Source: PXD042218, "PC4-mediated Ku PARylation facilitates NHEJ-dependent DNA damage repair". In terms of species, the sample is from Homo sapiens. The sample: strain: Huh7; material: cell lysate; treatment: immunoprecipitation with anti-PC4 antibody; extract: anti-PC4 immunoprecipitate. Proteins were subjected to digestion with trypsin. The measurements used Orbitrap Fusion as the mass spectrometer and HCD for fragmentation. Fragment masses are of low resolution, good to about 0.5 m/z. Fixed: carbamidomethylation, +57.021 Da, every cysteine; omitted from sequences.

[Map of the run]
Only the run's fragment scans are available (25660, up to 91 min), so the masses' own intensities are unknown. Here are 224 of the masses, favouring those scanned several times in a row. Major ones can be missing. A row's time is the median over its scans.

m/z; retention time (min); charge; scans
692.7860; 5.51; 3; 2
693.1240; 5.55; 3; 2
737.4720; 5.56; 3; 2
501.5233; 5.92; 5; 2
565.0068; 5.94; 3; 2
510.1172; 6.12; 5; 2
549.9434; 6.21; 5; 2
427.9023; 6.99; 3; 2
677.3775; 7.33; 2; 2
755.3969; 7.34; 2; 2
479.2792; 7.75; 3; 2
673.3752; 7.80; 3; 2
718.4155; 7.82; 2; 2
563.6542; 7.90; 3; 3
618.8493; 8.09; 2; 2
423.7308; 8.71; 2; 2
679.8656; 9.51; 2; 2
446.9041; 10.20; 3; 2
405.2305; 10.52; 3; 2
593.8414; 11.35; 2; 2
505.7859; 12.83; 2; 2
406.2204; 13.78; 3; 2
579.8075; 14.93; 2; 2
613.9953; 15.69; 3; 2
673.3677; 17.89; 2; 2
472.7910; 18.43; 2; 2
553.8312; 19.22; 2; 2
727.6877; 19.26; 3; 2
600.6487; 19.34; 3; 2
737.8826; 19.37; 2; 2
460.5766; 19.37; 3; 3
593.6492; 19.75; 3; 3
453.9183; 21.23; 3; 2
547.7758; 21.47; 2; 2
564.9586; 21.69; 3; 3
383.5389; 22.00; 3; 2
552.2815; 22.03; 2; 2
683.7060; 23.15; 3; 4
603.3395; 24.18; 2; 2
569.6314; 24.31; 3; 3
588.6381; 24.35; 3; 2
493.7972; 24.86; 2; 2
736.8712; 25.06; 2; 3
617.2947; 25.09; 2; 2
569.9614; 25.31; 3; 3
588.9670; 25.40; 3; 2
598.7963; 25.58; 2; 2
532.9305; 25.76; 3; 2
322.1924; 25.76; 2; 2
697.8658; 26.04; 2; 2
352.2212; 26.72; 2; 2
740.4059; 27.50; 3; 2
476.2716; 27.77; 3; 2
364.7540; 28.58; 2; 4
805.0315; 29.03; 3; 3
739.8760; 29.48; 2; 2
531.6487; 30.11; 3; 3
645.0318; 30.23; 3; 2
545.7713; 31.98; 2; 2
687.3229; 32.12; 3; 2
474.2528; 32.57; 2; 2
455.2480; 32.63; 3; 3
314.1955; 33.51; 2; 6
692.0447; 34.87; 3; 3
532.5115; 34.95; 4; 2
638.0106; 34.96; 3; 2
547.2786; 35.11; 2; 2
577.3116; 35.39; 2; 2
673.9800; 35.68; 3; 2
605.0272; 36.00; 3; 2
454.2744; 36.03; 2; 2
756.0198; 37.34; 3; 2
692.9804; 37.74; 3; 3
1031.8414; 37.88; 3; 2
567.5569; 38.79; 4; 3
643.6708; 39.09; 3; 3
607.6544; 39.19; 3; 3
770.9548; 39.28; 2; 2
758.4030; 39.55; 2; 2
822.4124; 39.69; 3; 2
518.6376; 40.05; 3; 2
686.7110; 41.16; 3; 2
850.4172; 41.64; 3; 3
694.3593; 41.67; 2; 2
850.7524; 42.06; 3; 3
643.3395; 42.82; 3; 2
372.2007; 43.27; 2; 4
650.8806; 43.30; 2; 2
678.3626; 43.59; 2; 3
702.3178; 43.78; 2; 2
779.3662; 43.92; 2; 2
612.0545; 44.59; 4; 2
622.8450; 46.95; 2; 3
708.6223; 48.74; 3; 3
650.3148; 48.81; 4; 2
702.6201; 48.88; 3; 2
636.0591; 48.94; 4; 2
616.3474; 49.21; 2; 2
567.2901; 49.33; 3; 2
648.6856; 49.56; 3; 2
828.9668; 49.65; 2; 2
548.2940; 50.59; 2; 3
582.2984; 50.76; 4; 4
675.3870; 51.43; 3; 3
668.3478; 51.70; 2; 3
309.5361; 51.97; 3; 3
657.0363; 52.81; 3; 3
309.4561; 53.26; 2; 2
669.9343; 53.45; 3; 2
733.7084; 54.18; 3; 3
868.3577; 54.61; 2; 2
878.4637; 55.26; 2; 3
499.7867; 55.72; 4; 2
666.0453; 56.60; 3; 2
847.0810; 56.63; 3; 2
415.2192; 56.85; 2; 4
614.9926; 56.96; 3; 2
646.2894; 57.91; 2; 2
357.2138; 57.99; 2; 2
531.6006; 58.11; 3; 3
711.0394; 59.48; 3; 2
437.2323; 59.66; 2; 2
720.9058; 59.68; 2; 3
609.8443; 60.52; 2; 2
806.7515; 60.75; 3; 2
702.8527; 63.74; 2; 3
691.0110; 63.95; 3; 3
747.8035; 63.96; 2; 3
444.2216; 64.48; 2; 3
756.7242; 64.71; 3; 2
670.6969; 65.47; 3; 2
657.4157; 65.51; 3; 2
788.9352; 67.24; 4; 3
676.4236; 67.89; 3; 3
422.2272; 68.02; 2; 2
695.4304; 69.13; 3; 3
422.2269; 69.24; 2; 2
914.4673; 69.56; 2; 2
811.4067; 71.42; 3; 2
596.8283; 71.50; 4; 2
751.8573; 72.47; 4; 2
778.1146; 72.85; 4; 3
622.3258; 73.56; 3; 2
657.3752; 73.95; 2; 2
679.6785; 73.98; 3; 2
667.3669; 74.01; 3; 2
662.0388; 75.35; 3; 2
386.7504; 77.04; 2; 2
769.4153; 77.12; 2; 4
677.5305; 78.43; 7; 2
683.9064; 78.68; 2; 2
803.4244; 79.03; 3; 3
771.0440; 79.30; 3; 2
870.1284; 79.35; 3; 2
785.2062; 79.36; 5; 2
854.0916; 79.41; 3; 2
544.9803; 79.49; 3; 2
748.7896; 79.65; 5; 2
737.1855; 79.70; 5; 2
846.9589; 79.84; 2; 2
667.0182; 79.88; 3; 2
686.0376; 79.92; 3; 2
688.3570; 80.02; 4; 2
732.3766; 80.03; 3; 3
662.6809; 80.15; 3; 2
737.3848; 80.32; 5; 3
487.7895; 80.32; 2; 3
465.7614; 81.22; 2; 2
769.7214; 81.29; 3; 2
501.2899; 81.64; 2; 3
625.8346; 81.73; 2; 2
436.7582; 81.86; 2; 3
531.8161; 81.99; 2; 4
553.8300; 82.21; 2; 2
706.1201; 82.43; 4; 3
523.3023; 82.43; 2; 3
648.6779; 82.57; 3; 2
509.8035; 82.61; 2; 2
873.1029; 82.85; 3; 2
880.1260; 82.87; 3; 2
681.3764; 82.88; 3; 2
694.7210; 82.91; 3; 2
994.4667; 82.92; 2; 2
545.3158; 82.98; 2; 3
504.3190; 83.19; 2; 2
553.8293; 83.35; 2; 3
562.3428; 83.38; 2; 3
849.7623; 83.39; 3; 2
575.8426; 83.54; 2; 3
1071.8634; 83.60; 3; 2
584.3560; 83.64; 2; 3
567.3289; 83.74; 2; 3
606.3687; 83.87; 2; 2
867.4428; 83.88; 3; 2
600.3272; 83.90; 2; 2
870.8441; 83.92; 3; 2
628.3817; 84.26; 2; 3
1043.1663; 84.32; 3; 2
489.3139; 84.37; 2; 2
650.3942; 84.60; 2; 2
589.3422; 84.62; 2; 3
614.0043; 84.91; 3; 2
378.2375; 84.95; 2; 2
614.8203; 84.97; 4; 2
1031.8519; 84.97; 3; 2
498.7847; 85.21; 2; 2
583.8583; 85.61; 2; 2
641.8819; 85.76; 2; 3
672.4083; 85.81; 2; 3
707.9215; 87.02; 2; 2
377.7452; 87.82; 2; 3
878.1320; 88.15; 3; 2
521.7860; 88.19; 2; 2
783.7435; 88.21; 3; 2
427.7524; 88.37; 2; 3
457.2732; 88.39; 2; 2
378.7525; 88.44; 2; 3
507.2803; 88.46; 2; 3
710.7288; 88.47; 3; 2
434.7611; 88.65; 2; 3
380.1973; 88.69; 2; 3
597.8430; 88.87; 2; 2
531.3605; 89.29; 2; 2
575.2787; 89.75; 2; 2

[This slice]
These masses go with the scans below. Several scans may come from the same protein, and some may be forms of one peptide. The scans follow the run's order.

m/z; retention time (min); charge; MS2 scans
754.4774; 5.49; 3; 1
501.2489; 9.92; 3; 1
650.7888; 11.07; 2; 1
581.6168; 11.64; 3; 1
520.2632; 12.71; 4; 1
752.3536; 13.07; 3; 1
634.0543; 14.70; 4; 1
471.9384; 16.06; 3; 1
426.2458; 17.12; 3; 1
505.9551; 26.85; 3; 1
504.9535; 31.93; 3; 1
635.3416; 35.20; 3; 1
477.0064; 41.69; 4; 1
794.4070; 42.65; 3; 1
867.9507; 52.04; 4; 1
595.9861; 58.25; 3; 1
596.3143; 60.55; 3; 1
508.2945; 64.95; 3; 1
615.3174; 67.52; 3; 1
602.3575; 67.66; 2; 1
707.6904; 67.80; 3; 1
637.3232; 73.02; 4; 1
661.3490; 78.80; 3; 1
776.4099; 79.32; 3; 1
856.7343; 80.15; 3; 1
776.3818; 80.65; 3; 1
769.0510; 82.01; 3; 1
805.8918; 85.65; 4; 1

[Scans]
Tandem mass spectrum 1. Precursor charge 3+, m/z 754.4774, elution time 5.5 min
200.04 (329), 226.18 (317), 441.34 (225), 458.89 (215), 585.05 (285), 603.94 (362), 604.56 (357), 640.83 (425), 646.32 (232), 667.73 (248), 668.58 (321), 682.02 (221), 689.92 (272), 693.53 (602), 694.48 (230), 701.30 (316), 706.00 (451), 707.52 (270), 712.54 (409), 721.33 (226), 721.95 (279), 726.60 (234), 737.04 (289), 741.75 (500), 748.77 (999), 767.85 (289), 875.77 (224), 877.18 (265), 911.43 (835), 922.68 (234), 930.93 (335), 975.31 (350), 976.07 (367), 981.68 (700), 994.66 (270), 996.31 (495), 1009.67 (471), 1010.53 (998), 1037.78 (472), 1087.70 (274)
Explained peaks: no assignments
Candidate: no reliable match

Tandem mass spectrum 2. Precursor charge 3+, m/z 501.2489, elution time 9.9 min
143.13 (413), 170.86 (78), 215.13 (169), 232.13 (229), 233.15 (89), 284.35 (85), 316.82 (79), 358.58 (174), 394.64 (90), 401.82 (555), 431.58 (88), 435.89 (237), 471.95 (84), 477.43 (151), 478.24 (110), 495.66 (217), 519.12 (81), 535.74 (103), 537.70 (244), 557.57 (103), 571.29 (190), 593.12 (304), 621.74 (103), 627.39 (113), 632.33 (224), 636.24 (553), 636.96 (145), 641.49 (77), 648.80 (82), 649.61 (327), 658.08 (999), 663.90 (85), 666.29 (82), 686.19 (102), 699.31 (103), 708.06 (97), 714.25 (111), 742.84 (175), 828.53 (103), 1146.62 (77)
Explained peaks:
401.82 y10(3+)
636.24 b11(2+)
143.13 a2
537.70 y9(2+)
435.89 b7(2+)
232.13 y2
632.33 y6
571.29 b10(2+)
358.58 y9(3+)
215.13 y2-NH3 or b4(2+)
714.25 b6
535.74 b9(2+)
394.64 y7(2+)
666.29 y11(2+)
316.82 y6(2+)
170.86 b2
Candidate: AVEERERAEAEGR, 0.99

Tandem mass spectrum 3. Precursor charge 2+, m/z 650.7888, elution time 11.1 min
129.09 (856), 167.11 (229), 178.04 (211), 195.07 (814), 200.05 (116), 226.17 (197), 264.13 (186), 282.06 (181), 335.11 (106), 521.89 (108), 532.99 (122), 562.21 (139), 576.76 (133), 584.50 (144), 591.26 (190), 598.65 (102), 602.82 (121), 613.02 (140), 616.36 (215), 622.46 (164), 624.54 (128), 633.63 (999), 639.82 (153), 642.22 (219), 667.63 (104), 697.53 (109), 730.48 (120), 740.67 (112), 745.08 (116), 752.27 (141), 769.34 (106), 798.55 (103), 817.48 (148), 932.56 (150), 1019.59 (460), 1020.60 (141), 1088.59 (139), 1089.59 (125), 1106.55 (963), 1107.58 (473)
Explained peaks:
1106.55 y10
195.07 b2
1107.58 y10 13C
1019.59 y9
167.11 a2
616.36 y5
264.13 b3-H2O
282.06 b3
622.46 y11(2+)
932.56 y8
817.48 y7
1020.60 y9 13C
1088.59 y10-H2O
730.48 y6
335.11 y2
Candidate: GHSSDSNPAICR, 0.99

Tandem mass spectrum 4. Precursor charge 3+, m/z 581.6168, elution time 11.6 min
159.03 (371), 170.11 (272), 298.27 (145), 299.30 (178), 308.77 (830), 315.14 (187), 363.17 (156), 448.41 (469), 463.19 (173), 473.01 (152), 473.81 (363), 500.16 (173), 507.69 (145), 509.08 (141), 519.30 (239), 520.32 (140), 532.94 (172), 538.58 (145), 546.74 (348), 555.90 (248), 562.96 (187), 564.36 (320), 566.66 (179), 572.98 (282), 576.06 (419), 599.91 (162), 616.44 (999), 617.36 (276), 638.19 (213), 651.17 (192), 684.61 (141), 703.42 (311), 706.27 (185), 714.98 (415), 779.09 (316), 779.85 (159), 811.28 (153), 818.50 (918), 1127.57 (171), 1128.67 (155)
Explained peaks:
616.44 y5
308.77 y5(2+)
448.41 y3
576.06 p-H2O(3+)
714.98 y13(2+)
159.03 Imm-W
564.36 b10(2+)
779.09 y14(2+)
617.36 y5 13C
519.30 y4
651.17 y12(2+)
315.14 b2
500.16 b4
1127.57 b10
363.17 b6(2+)
1128.67 b10 13C
811.28 b7
507.69 b9(2+)
298.27 b2-NH3
Candidate: WKKGHSSDSNPAICR, 0.99

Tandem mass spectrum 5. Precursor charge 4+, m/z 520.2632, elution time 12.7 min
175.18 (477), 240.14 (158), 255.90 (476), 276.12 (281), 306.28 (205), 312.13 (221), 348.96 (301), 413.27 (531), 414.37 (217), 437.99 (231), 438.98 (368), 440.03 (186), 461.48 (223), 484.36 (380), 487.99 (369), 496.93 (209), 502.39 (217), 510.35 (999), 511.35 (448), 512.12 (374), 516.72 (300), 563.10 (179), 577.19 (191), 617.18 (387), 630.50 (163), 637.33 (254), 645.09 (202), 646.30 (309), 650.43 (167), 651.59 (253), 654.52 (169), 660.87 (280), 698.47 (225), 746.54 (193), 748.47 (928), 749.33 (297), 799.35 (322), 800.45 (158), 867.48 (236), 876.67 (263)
Explained peaks:
510.35 y4
413.27 y3
175.18 y1
255.90 y4(2+)
511.35 y4 13C
617.18 y11(2+)
799.35 y7
646.30 b6
651.59 y12-H2O(2+)
698.47 y6
312.13 y2
306.28 y5(2+)
650.43 y18(3+)
800.45 y7 13C
Candidate: [Acetyl]-SSDEKGISPAHKTSTPTHR, 0.99

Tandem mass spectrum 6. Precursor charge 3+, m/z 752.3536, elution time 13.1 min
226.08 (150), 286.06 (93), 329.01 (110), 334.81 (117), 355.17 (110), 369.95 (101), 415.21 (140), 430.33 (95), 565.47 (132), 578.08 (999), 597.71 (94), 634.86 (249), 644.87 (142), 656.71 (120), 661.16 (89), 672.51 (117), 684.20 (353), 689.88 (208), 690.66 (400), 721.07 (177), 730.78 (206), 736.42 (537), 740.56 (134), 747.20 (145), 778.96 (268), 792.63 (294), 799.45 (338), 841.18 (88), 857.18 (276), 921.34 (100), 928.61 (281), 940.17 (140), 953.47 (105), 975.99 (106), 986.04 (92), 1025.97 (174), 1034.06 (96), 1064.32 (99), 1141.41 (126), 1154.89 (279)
Explained peaks:
578.08 y11(2+)
799.45 y8
792.63 y15(2+)
928.61 y9
857.18 y16(2+)
689.88 y19(3+)
672.51 b6
1034.06 y19(2+)
Candidate: STPKEETVNDPEEAGHRSGSK, 0.99

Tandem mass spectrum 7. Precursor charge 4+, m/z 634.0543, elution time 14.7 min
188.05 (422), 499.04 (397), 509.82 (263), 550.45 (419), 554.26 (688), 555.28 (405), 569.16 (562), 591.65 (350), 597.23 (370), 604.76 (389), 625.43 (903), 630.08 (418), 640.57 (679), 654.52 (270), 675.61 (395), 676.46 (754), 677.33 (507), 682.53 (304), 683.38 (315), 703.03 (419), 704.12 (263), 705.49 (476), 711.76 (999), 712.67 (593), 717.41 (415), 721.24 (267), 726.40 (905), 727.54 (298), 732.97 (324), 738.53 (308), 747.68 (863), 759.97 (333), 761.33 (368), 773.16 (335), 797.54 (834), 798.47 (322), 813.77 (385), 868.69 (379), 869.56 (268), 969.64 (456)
Explained peaks:
711.76 b17(2+)
726.40 y7
625.43 y6
747.68 b18(2+)
797.54 y8
676.46 b16(2+)
554.26 y5
569.16 b13(2+)
969.64 y10
813.77 y20(2+)
868.69 y9
798.47 y8 13C
727.54 y7 13C
869.56 y9 13C
Candidate: NTPHRGSSAGGGGSGAAAATAATAGGQHR, 0.99

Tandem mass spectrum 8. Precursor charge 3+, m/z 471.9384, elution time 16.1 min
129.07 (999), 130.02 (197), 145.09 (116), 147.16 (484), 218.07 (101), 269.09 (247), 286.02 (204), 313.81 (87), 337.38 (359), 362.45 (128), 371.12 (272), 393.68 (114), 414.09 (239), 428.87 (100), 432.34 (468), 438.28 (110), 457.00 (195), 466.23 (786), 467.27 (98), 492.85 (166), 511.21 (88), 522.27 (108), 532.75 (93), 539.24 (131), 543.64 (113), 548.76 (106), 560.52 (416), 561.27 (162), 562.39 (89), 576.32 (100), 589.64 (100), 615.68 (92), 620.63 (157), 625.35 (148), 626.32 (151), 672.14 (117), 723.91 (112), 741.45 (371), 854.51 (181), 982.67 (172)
Explained peaks:
129.07 y1-H2O
466.23 p-H2O(3+)
147.16 y1
432.34 y4
560.52 y5
741.45 b6
337.38 y6(2+)
371.12 b6(2+) or y10-H2O(3+)
269.09 b2-NH3
854.51 b7
982.67 b8
626.32 b5
362.45 b6-H2O(2+)
548.76 b9(2+)
218.07 y2
511.21 b4
313.81 b5(2+)
Candidate: ERPKDDIKLTAK, 0.99

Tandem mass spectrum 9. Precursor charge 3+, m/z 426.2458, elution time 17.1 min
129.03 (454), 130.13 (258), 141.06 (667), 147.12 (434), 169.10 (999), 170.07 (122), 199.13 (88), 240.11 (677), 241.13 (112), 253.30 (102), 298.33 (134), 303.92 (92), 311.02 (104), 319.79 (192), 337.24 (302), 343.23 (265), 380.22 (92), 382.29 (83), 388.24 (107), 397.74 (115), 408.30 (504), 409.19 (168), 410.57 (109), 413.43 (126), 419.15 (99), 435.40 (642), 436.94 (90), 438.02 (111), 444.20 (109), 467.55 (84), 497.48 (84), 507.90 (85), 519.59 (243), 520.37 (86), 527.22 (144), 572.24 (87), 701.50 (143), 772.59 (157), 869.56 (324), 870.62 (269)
Explained peaks:
169.10 b2
240.11 b3
141.06 a2
435.40 y8(2+)
408.30 b5
129.03 y1-H2O
147.12 y1
869.56 y8
337.24 b4
343.23 y3
519.59 y10(2+)
409.19 b5 13C
772.59 y7
701.50 y6
444.20 y4
253.30 b6(2+)
380.22 a5
Candidate: PAAPAPAEKTPVK, 0.99

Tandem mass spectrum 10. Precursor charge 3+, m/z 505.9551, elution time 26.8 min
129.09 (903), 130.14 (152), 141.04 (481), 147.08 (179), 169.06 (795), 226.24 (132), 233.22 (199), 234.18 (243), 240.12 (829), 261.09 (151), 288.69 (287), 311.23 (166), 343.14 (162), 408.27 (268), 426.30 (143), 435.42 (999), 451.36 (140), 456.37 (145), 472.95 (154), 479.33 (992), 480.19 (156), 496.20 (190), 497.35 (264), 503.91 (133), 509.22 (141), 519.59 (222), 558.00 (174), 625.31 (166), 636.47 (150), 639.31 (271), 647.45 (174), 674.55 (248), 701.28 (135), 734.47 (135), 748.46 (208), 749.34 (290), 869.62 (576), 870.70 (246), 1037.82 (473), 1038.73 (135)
Relative to scan 9, the neutral mass is about 239.13 Da heavier. The peaks in common include scan 9's b2, b3, y1, y3, y8, y8(2+) and y10(2+). Moved by the same mass: scan 9's b5 to 647.45 (b8 here).
Explained peaks:
435.42 y8(2+)
479.33 b6
129.09 y1-H2O
240.12 b3
169.06 b2
869.62 y8
141.04 a2
1037.82 y10
639.31 y13(2+)
408.27 b5 or b10(2+)
674.55 y14(2+)
870.70 y8 13C
519.59 y10(2+)
147.08 y1
647.45 b8
343.14 y3
480.19 b6 13C
472.95 b11(2+)
451.36 a6
1038.73 y10 13C
701.28 y6 or y15-H2O(2+)
Candidate: PAAPAAPAPAEKTPVK, 0.99

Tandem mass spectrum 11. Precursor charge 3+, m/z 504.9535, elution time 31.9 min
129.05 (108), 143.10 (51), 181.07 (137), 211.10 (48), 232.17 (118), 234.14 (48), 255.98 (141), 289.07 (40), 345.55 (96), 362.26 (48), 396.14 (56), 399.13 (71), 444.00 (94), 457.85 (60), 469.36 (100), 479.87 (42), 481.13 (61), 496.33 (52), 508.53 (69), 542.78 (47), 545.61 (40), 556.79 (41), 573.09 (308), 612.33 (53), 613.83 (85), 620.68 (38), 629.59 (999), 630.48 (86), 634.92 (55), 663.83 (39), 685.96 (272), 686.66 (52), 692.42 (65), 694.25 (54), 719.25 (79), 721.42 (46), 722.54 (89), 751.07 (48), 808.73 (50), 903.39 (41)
Explained peaks:
629.59 y10(2+)
573.09 y9(2+)
685.96 y11(2+)
255.98 b3
181.07 y3(2+)
232.17 y2
444.00 y7(2+)
508.53 y8(2+)
143.10 b2
721.42 y12(2+)
Candidate: AAILEEKRQLEGR, 0.99

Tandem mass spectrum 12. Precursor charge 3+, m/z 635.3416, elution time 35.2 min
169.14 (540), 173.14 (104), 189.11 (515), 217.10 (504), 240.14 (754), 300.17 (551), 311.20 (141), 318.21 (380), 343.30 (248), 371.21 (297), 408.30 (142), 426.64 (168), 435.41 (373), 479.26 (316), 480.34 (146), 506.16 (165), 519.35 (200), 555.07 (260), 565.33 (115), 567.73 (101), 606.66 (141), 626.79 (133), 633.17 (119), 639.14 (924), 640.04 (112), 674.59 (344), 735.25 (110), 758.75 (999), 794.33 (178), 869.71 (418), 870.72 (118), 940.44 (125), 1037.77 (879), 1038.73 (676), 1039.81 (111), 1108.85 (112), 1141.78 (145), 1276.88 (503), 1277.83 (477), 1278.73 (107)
Relative to scan 10, the neutral mass is about 388.16 Da heavier. The peaks in common include scan 10's y3, y8, y8(2+), y10, y10(2+), y13(2+) and y14(2+).
Explained peaks:
758.75 y16(2+)
639.14 y13(2+)
1037.77 y10
1038.73 y10 13C
300.17 b3-H2O
189.11 a2
217.10 b2
1276.88 y13
1277.83 y13 13C
869.71 y8
318.21 b3
435.41 y8(2+)
674.59 y14(2+)
371.21 b4-H2O
555.07 y11(2+)
343.30 y3
519.35 y10(2+)
794.33 y17(2+)
506.16 y16(3+)
606.66 y19(3+)
940.44 y9
870.72 y8 13C
1108.85 y11
Candidate: SETAPAAPAAPAPAEKTPVK, 0.99

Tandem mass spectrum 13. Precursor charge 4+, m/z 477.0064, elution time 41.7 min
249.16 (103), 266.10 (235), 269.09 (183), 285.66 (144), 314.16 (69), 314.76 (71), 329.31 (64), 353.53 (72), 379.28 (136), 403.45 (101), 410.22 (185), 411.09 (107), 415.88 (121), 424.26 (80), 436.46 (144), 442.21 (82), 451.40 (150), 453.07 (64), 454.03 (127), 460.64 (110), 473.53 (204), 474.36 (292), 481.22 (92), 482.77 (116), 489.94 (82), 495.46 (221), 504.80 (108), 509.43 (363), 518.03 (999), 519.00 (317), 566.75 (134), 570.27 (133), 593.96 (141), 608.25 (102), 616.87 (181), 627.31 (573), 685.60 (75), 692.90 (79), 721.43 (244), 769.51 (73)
Explained peaks: no assignments
Candidate: no reliable match

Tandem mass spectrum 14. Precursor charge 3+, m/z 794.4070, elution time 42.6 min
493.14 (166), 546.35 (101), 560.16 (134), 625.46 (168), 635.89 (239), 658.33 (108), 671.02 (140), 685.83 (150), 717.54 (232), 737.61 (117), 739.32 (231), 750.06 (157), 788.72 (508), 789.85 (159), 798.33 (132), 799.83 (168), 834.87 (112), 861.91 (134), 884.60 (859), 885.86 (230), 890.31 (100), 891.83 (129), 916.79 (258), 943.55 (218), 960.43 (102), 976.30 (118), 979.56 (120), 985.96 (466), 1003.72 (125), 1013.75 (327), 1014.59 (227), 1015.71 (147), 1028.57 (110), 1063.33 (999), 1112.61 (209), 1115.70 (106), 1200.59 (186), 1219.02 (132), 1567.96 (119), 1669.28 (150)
Explained peaks:
1063.33 y19(2+)
884.60 y8
788.72 p-H2O(3+)
1013.75 y9
1014.59 y9 13C
1112.61 y10
625.46 y11(2+)
798.33 b14(2+)
1003.72 b9
834.87 y14(2+)
658.33 y6
Candidate: KKGVSTLCEEHVEPETTLPAR, 0.90

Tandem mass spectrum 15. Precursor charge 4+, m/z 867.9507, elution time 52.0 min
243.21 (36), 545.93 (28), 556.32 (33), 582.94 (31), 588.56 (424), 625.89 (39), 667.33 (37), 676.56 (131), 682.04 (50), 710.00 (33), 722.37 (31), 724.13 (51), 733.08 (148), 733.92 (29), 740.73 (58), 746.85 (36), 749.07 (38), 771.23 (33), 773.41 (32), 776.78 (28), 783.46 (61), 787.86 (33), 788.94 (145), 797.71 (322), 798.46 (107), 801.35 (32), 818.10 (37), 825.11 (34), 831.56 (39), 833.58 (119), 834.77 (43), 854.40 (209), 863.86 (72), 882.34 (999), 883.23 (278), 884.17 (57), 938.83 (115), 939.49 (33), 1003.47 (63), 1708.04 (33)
Explained peaks:
882.34 y17(2+)
588.56 y17(3+)
797.71 b13(2+) or b20(3+)
854.40 b14(2+)
733.08 b12(2+)
676.56 b11(2+)
833.58 y16(2+)
938.83 y18(2+)
556.32 y16(3+)
Candidate: LKHQKEAEEEELEIPPQYQAGGSGIHRPVAK, 0.60; alternatively another sequence or form, 0.40

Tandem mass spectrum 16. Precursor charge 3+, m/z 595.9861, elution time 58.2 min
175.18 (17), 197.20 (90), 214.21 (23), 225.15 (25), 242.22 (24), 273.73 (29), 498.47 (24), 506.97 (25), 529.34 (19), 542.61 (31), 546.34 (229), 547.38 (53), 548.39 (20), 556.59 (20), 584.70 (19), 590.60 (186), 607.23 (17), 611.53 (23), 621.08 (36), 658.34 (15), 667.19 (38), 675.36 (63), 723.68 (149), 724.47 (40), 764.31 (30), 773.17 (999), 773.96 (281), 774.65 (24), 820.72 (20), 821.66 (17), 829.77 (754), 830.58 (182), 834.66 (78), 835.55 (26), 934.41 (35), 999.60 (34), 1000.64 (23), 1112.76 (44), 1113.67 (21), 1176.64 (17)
Explained peaks:
773.17 y12(2+)
829.77 y13(2+)
546.34 y4
723.68 b6 or y11(2+)
834.66 b7-H2O
675.36 y5
621.08 b10(2+)
934.41 y7
273.73 y4(2+)
835.55 b7-H2O 13C
506.97 b8(2+)
242.22 b2
214.21 a2
175.18 y1
1176.64 y9
Candidate: KIVLRLECVEPNCR, 0.99

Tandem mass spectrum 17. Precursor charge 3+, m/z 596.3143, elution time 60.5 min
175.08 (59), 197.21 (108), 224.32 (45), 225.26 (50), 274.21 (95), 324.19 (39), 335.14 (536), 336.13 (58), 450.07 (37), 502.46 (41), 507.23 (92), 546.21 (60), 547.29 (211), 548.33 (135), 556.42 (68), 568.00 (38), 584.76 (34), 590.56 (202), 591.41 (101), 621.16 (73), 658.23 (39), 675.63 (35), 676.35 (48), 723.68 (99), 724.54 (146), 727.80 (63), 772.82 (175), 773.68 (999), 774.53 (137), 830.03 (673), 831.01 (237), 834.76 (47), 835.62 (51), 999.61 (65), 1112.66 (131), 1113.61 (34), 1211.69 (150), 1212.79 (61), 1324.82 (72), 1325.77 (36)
Relative to scan 16, this peptide measures about 0.98 Da heavier. Shared peaks include that scan's b8(2+), b10(2+), y1, y4(2+) and y13(2+).
Explained peaks:
773.68 y12(2+)
830.03 y13(2+)
335.14 y2
547.29 y4
590.56 p-H2O(3+)
723.68 b6 or y11(2+)
274.21 y4(2+)
507.23 b8(2+)
621.16 b10(2+)
556.42 b9(2+)
175.08 y1
835.62 b7-NH3
225.26 b2-NH3
676.35 y5
224.32 b2-H2O
324.19 b3-NH3
450.07 y3
Candidate: KIVLRLECVEPN[Deamidated]CR, 0.99

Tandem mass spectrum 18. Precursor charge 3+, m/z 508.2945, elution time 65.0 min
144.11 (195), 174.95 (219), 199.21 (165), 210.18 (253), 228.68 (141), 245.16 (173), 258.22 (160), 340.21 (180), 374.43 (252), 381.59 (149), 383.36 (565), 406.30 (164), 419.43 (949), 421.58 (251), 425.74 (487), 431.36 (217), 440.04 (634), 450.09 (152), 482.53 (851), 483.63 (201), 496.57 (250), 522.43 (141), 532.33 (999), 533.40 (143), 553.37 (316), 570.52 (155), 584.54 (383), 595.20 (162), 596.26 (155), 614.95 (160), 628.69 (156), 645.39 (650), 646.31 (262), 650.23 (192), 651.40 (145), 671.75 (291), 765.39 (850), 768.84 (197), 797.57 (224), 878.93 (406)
Explained peaks:
532.33 y4
419.43 y3
765.39 b6
645.39 y5
440.04 b7(2+)
383.36 b6(2+)
646.31 y5 13C
210.18 y3(2+)
374.43 b6-H2O(2+)
496.57 b8(2+)
174.95 y1
650.23 b5
533.40 y4 13C
522.43 b4
Candidate: YRTTKDIILPFR, 0.99

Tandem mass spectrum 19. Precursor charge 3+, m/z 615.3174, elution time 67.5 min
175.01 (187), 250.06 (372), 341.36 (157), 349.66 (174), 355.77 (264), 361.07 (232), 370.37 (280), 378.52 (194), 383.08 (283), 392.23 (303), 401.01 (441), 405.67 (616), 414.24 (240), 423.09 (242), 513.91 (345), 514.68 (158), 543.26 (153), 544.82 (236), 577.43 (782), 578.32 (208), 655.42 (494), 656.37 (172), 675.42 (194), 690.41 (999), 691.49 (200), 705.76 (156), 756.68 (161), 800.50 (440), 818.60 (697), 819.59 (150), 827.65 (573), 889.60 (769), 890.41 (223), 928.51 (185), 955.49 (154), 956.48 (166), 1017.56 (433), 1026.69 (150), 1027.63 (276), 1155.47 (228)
Explained peaks:
690.41 y5
577.43 y4
889.60 y7
818.60 y6
827.65 b8
655.42 b6
1017.56 y8
513.91 b10(2+)
414.24 b4 or b8(2+)
544.82 y9(2+)
361.07 y2
890.41 y7 13C
578.32 y4 13C
691.49 y5 13C
175.01 y1
656.37 b6 13C
756.68 b7
955.49 b9
1026.69 b10
819.59 y6 13C
Candidate: AGRELQTAQAQLSEWR, 0.99

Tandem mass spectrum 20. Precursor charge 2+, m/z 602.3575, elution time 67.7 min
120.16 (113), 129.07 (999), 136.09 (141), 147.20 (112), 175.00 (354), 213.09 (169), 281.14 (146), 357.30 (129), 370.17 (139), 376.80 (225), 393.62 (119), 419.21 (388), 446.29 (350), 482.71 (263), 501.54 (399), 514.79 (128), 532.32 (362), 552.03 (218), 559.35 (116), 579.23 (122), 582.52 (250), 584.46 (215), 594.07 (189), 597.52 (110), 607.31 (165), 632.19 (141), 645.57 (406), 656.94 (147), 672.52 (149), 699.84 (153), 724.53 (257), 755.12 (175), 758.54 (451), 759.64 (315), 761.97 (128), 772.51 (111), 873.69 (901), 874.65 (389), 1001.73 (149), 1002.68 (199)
Compared with scan 18, this peptide measures about 319.16 Da lighter. The peaks in common include that scan's y3, y4 and y5. Shifted by that mass: that scan's b6 to 446.29 (b4 here).
Explained peaks:
873.69 y7
758.54 y6
645.57 y5
501.54 y8(2+)
874.65 y7 13C
419.21 y3
532.32 y4
175.00 y1 or a2
446.29 b4
552.03 y9(2+)
672.52 b6
1001.73 y8
559.35 b5
120.16 Imm-F
Candidate: TTKDIILPFR, 0.99

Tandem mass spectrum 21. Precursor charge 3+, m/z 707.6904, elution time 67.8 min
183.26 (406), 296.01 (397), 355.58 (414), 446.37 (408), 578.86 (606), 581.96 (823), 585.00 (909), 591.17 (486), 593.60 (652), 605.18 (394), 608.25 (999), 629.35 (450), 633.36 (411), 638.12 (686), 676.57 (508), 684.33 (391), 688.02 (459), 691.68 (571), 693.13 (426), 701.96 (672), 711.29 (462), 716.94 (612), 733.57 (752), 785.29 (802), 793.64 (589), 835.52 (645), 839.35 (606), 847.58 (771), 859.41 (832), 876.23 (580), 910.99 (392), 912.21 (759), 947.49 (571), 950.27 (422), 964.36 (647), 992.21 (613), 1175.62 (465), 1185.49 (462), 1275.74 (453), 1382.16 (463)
Explained peaks:
608.25 y15(3+)
733.57 y6
638.12 y11(2+)
701.96 p-H2O(3+)
947.49 y8
711.29 y12(2+)
1275.74 b11
605.18 y5
684.33 y17(3+)
Candidate: AVEERDFPTETIKFGPER, 0.85; alternatively another sequence or form, 0.15

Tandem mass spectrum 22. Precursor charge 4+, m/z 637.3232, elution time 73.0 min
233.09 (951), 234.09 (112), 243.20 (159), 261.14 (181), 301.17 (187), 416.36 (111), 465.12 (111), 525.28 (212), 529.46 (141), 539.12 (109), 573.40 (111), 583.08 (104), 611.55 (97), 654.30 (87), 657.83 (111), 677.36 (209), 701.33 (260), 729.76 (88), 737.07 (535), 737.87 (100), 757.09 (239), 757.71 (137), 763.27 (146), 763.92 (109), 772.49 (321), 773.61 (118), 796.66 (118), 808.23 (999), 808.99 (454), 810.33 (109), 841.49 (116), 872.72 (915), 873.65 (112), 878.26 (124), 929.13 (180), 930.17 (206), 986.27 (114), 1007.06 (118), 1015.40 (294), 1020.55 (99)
Explained peaks:
808.23 y14(2+)
233.09 a2
872.72 y15(2+)
737.07 y12(2+)
772.49 y13(2+)
701.33 y11(2+)
261.14 b2
929.13 y16(2+)
243.20 b2-H2O
529.46 y8(2+)
986.27 y17(2+)
657.83 y17(3+) or y10(2+)
416.36 y3
573.40 b11(2+)
539.12 y14(3+)
Candidate: FLEEGNLEAAASEKQRVEELQR, 0.99

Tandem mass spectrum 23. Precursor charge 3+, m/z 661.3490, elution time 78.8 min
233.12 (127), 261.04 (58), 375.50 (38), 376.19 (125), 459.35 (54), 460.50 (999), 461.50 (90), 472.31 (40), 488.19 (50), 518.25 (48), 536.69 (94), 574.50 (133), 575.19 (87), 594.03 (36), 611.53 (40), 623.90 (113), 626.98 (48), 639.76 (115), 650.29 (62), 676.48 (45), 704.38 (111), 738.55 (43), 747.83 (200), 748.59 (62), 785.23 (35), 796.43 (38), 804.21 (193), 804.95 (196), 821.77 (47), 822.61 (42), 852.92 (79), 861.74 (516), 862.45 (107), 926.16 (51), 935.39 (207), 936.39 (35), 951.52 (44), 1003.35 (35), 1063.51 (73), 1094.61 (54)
Explained peaks:
460.50 y7(2+)
861.74 y14(2+)
935.39 y15(2+)
747.83 y12(2+)
804.21 y13(2+)
233.12 a2
376.19 b3
639.76 y10(2+)
623.90 y15(3+)
704.38 b6
536.69 y13(3+)
575.19 y9(2+)
1063.51 b9
261.04 b2
926.16 y15-H2O(2+)
738.55 y12-H2O(2+)
472.31 b4-NH3
796.43 b13-H2O(2+)
Candidate: LFN[Deamidated]LSKEDDVRQYVVR, 0.50; alternatively LFNLSKEDDVRQ[Deamidated]YVVR, 0.35; alternatively another sequence or form, 0.15
The doubt is over which residue is modified.

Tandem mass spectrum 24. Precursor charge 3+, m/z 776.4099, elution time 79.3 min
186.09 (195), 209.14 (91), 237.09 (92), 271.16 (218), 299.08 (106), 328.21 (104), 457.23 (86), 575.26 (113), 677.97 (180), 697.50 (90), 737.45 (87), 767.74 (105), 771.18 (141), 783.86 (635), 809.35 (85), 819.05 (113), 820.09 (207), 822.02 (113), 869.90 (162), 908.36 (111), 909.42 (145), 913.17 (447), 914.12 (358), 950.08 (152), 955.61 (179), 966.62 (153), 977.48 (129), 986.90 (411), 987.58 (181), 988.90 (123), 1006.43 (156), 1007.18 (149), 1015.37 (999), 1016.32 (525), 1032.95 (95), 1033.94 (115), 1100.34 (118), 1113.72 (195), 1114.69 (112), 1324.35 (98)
Explained peaks:
1015.37 y18(2+)
783.86 y13(2+)
913.17 y16(2+)
986.90 y17(2+)
186.09 b3
1113.72 y9
677.97 y11(2+)
869.90 y15(2+)
966.62 y8
1100.34 y20(2+)
575.26 y5
819.05 y14(2+)
1114.69 y9 13C
299.08 b4
328.21 a5
Candidate: GAGLGFSTAPNKIFYIDRNASK, 0.99

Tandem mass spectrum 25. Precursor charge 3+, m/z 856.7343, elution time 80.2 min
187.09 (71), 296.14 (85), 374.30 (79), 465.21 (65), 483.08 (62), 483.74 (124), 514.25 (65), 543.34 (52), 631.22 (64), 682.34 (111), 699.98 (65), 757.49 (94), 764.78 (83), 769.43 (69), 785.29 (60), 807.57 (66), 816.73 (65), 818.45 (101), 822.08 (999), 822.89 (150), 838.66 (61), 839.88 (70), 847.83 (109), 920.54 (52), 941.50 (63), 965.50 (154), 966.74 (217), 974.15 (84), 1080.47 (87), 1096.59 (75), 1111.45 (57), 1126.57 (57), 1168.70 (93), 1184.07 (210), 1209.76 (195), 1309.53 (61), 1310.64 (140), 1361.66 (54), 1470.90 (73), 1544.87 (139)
Explained peaks:
965.50 y7
682.34 y5
757.49 b7
1080.47 y8
764.78 y20-H2O(3+)
1470.90 b14-NH3
514.25 b5
631.22 b12(2+)
Candidate: EKKGAQDPTAFSVQDPWFCEAR picked at isotope +1, 0.60; alternatively EKKGAQDPTAFSVQ[Deamidated]DPWFCEAR, 0.30; alternatively another sequence or form, 0.10
Either deamidation, or the instrument picked a heavier isotope.

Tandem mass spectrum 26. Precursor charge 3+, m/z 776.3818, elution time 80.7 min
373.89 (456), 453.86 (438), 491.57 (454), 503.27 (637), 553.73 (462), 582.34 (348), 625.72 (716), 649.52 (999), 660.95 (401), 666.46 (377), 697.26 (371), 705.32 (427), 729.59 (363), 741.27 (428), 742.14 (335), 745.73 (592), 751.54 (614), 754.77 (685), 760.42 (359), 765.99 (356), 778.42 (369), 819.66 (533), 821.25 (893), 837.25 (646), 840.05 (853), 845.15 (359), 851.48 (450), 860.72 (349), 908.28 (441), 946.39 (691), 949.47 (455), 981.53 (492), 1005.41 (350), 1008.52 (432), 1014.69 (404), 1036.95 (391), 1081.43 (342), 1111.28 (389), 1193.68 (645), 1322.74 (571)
Explained peaks:
649.52 b7
821.25 b15(2+)
840.05 y14(2+)
625.72 b12(2+)
1193.68 y10
503.27 b10(2+)
1322.74 y11
373.89 b8(2+)
949.47 y8
453.86 b9(2+)
Candidate: GGGLKHVPCVEDEDFIQALDK, 0.90

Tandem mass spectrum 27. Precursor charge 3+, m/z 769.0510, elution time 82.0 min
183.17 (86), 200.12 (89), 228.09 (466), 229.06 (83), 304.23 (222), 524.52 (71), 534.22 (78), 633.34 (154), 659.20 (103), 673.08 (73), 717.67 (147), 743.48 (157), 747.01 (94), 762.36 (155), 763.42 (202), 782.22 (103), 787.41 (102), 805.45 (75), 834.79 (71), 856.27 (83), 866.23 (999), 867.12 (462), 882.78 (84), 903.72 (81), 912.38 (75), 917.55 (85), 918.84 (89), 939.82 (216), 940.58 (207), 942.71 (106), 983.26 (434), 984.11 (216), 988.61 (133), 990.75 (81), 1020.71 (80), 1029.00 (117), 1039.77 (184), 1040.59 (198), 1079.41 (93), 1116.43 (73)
Explained peaks:
866.23 y15(2+)
228.09 b2
983.26 y17(2+)
304.23 y2
939.82 y16(2+)
1039.77 y18(2+)
743.48 b7
762.36 y6
633.34 y5
988.61 y8
782.22 y13(2+)
659.20 b12(2+)
200.12 a2
534.22 y4
Candidate: LNISFPATGCQKLIEVDDER, 0.99

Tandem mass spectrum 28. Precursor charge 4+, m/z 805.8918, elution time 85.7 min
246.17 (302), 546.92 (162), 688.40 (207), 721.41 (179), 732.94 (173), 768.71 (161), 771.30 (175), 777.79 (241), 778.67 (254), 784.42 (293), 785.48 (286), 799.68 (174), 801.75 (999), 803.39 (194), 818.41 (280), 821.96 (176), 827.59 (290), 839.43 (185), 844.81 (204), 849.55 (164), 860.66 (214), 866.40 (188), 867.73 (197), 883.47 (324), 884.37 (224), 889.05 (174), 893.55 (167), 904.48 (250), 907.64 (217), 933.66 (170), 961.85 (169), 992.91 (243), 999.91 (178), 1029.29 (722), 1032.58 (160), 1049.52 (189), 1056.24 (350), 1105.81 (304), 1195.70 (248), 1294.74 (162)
Explained peaks:
801.75 p-H2O(4+)
1056.24 y18(2+)
883.47 b8
1105.81 y19(2+)
246.17 y2
784.42 b7 or y13(2+)
827.59 b15(2+)
818.41 b15-H2O(2+)
904.48 y8
1195.70 y10
777.79 b14(2+)
884.37 b8 13C
907.64 b16(2+)
688.40 y6
803.39 y7
866.40 b8-NH3
721.41 b13(2+)
999.91 y26(3+)
1294.74 y11
1032.58 y9
Candidate: HSDGNLCVKVTDDLVCLVYKTDQAQDVK, 0.99

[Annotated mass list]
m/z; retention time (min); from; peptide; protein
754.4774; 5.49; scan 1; unassigned; -
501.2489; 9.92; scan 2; AVEERERAEAEGR; MYH14
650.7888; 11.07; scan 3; GHSSDSNPAICR; RRP12
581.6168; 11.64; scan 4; WKKGHSSDSNPAICR; RRP12
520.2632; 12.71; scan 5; [Acetyl]-SSDEKGISPAHKTSTPTHR; OSBPL6
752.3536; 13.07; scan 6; STPKEETVNDPEEAGHRSGSK; NOP56
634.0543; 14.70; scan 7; NTPHRGSSAGGGGSGAAAATAATAGGQHR; IFRD1
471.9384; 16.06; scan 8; ERPKDDIKLTAK; UPF2
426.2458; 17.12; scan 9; PAAPAPAEKTPVK; H1-4
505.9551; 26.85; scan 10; PAAPAAPAPAEKTPVK; H1-4
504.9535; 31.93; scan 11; AAILEEKRQLEGR; MYH14
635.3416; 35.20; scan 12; SETAPAAPAAPAPAEKTPVK; H1-4
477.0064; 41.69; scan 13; unassigned; -
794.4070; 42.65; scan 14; KKGVSTLCEEHVEPETTLPAR; KNOP1
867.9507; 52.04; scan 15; LKHQKEAEEEELEIPPQYQAGGSGIHRPVAK (uncertain); RRP12, if the peptide is right
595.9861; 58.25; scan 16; KIVLRLECVEPNCR; RPL36A (or a close relative)
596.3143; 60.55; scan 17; KIVLRLECVEPN[Deamidated]CR; RPL36A (or a close relative)
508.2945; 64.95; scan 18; YRTTKDIILPFR; AP2M1
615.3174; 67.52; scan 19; AGRELQTAQAQLSEWR; MYH14
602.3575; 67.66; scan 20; TTKDIILPFR; AP2M1
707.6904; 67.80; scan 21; AVEERDFPTETIKFGPER; IFRD1
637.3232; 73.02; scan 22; FLEEGNLEAAASEKQRVEELQR; OSBPL6
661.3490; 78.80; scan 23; LFN[Deamidated]LSKEDDVRQYVVR (site uncertain); RPS6
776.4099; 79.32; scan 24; GAGLGFSTAPNKIFYIDRNASK; KNOP1
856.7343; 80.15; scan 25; EKKGAQDPTAFSVQDPWFCEAR picked at isotope +1 (uncertain); KNOP1
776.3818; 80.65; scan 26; GGGLKHVPCVEDEDFIQALDK; UPF2
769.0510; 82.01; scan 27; LNISFPATGCQKLIEVDDER; RPS6
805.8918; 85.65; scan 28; HSDGNLCVKVTDDLVCLVYKTDQAQDVK; SRP9

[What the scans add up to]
- Scans 2, 11 and 19: 3 peptides of Myosin-14 (MYH14, Q7Z406). These scans cover residues 1379-1394, 1484-1496 and 1742-1754 of its 1995 residues.
- Scans 3 and 4: 2 peptides of RRP12-like protein (RRP12, Q5JTH9). These scans cover residues 18-32 of its 1297 residues. Scan 15 may belong here too.
- Scans 5 and 22: 2 peptides of Oxysterol-binding protein-related protein 6 (OSBPL6, Q9BZF3). These scans cover residues 2-20 and 859-880 of its 934 residues.
- Scans 7 and 21: 2 peptides of Interferon-related developmental regulator 1 (IFRD1, O00458). These scans cover residues 8-36 and 345-362 of its 451 residues.
- Scans 8 and 26: 2 peptides of Regulator of nonsense transcripts 2 (UPF2, Q9HAU5). These scans cover residues 35-46 and 1099-1119 of its 1272 residues.
- Scans 9, 10 and 12: 3 peptides of Histone H1.4 (H1-4, P10412). These scans cover residues 2-21 of its 219 residues.
- Scans 14, 24 and 25: 3 peptides of Lysine-rich nucleolar protein 1 (KNOP1, Q1ED39). These scans cover residues 71-91, 154-175 and 431-452 of its 458 residues.
- Scans 18 and 20: 2 peptides of AP-2 complex subunit mu (AP2M1, Q96CW1). These scans cover residues 277-288 of its 435 residues.
- Scans 23 and 27: 2 peptides of Small ribosomal subunit protein eS6 (RPS6, P62753). These scans cover residues 3-22 and 144-159 of its 249 residues.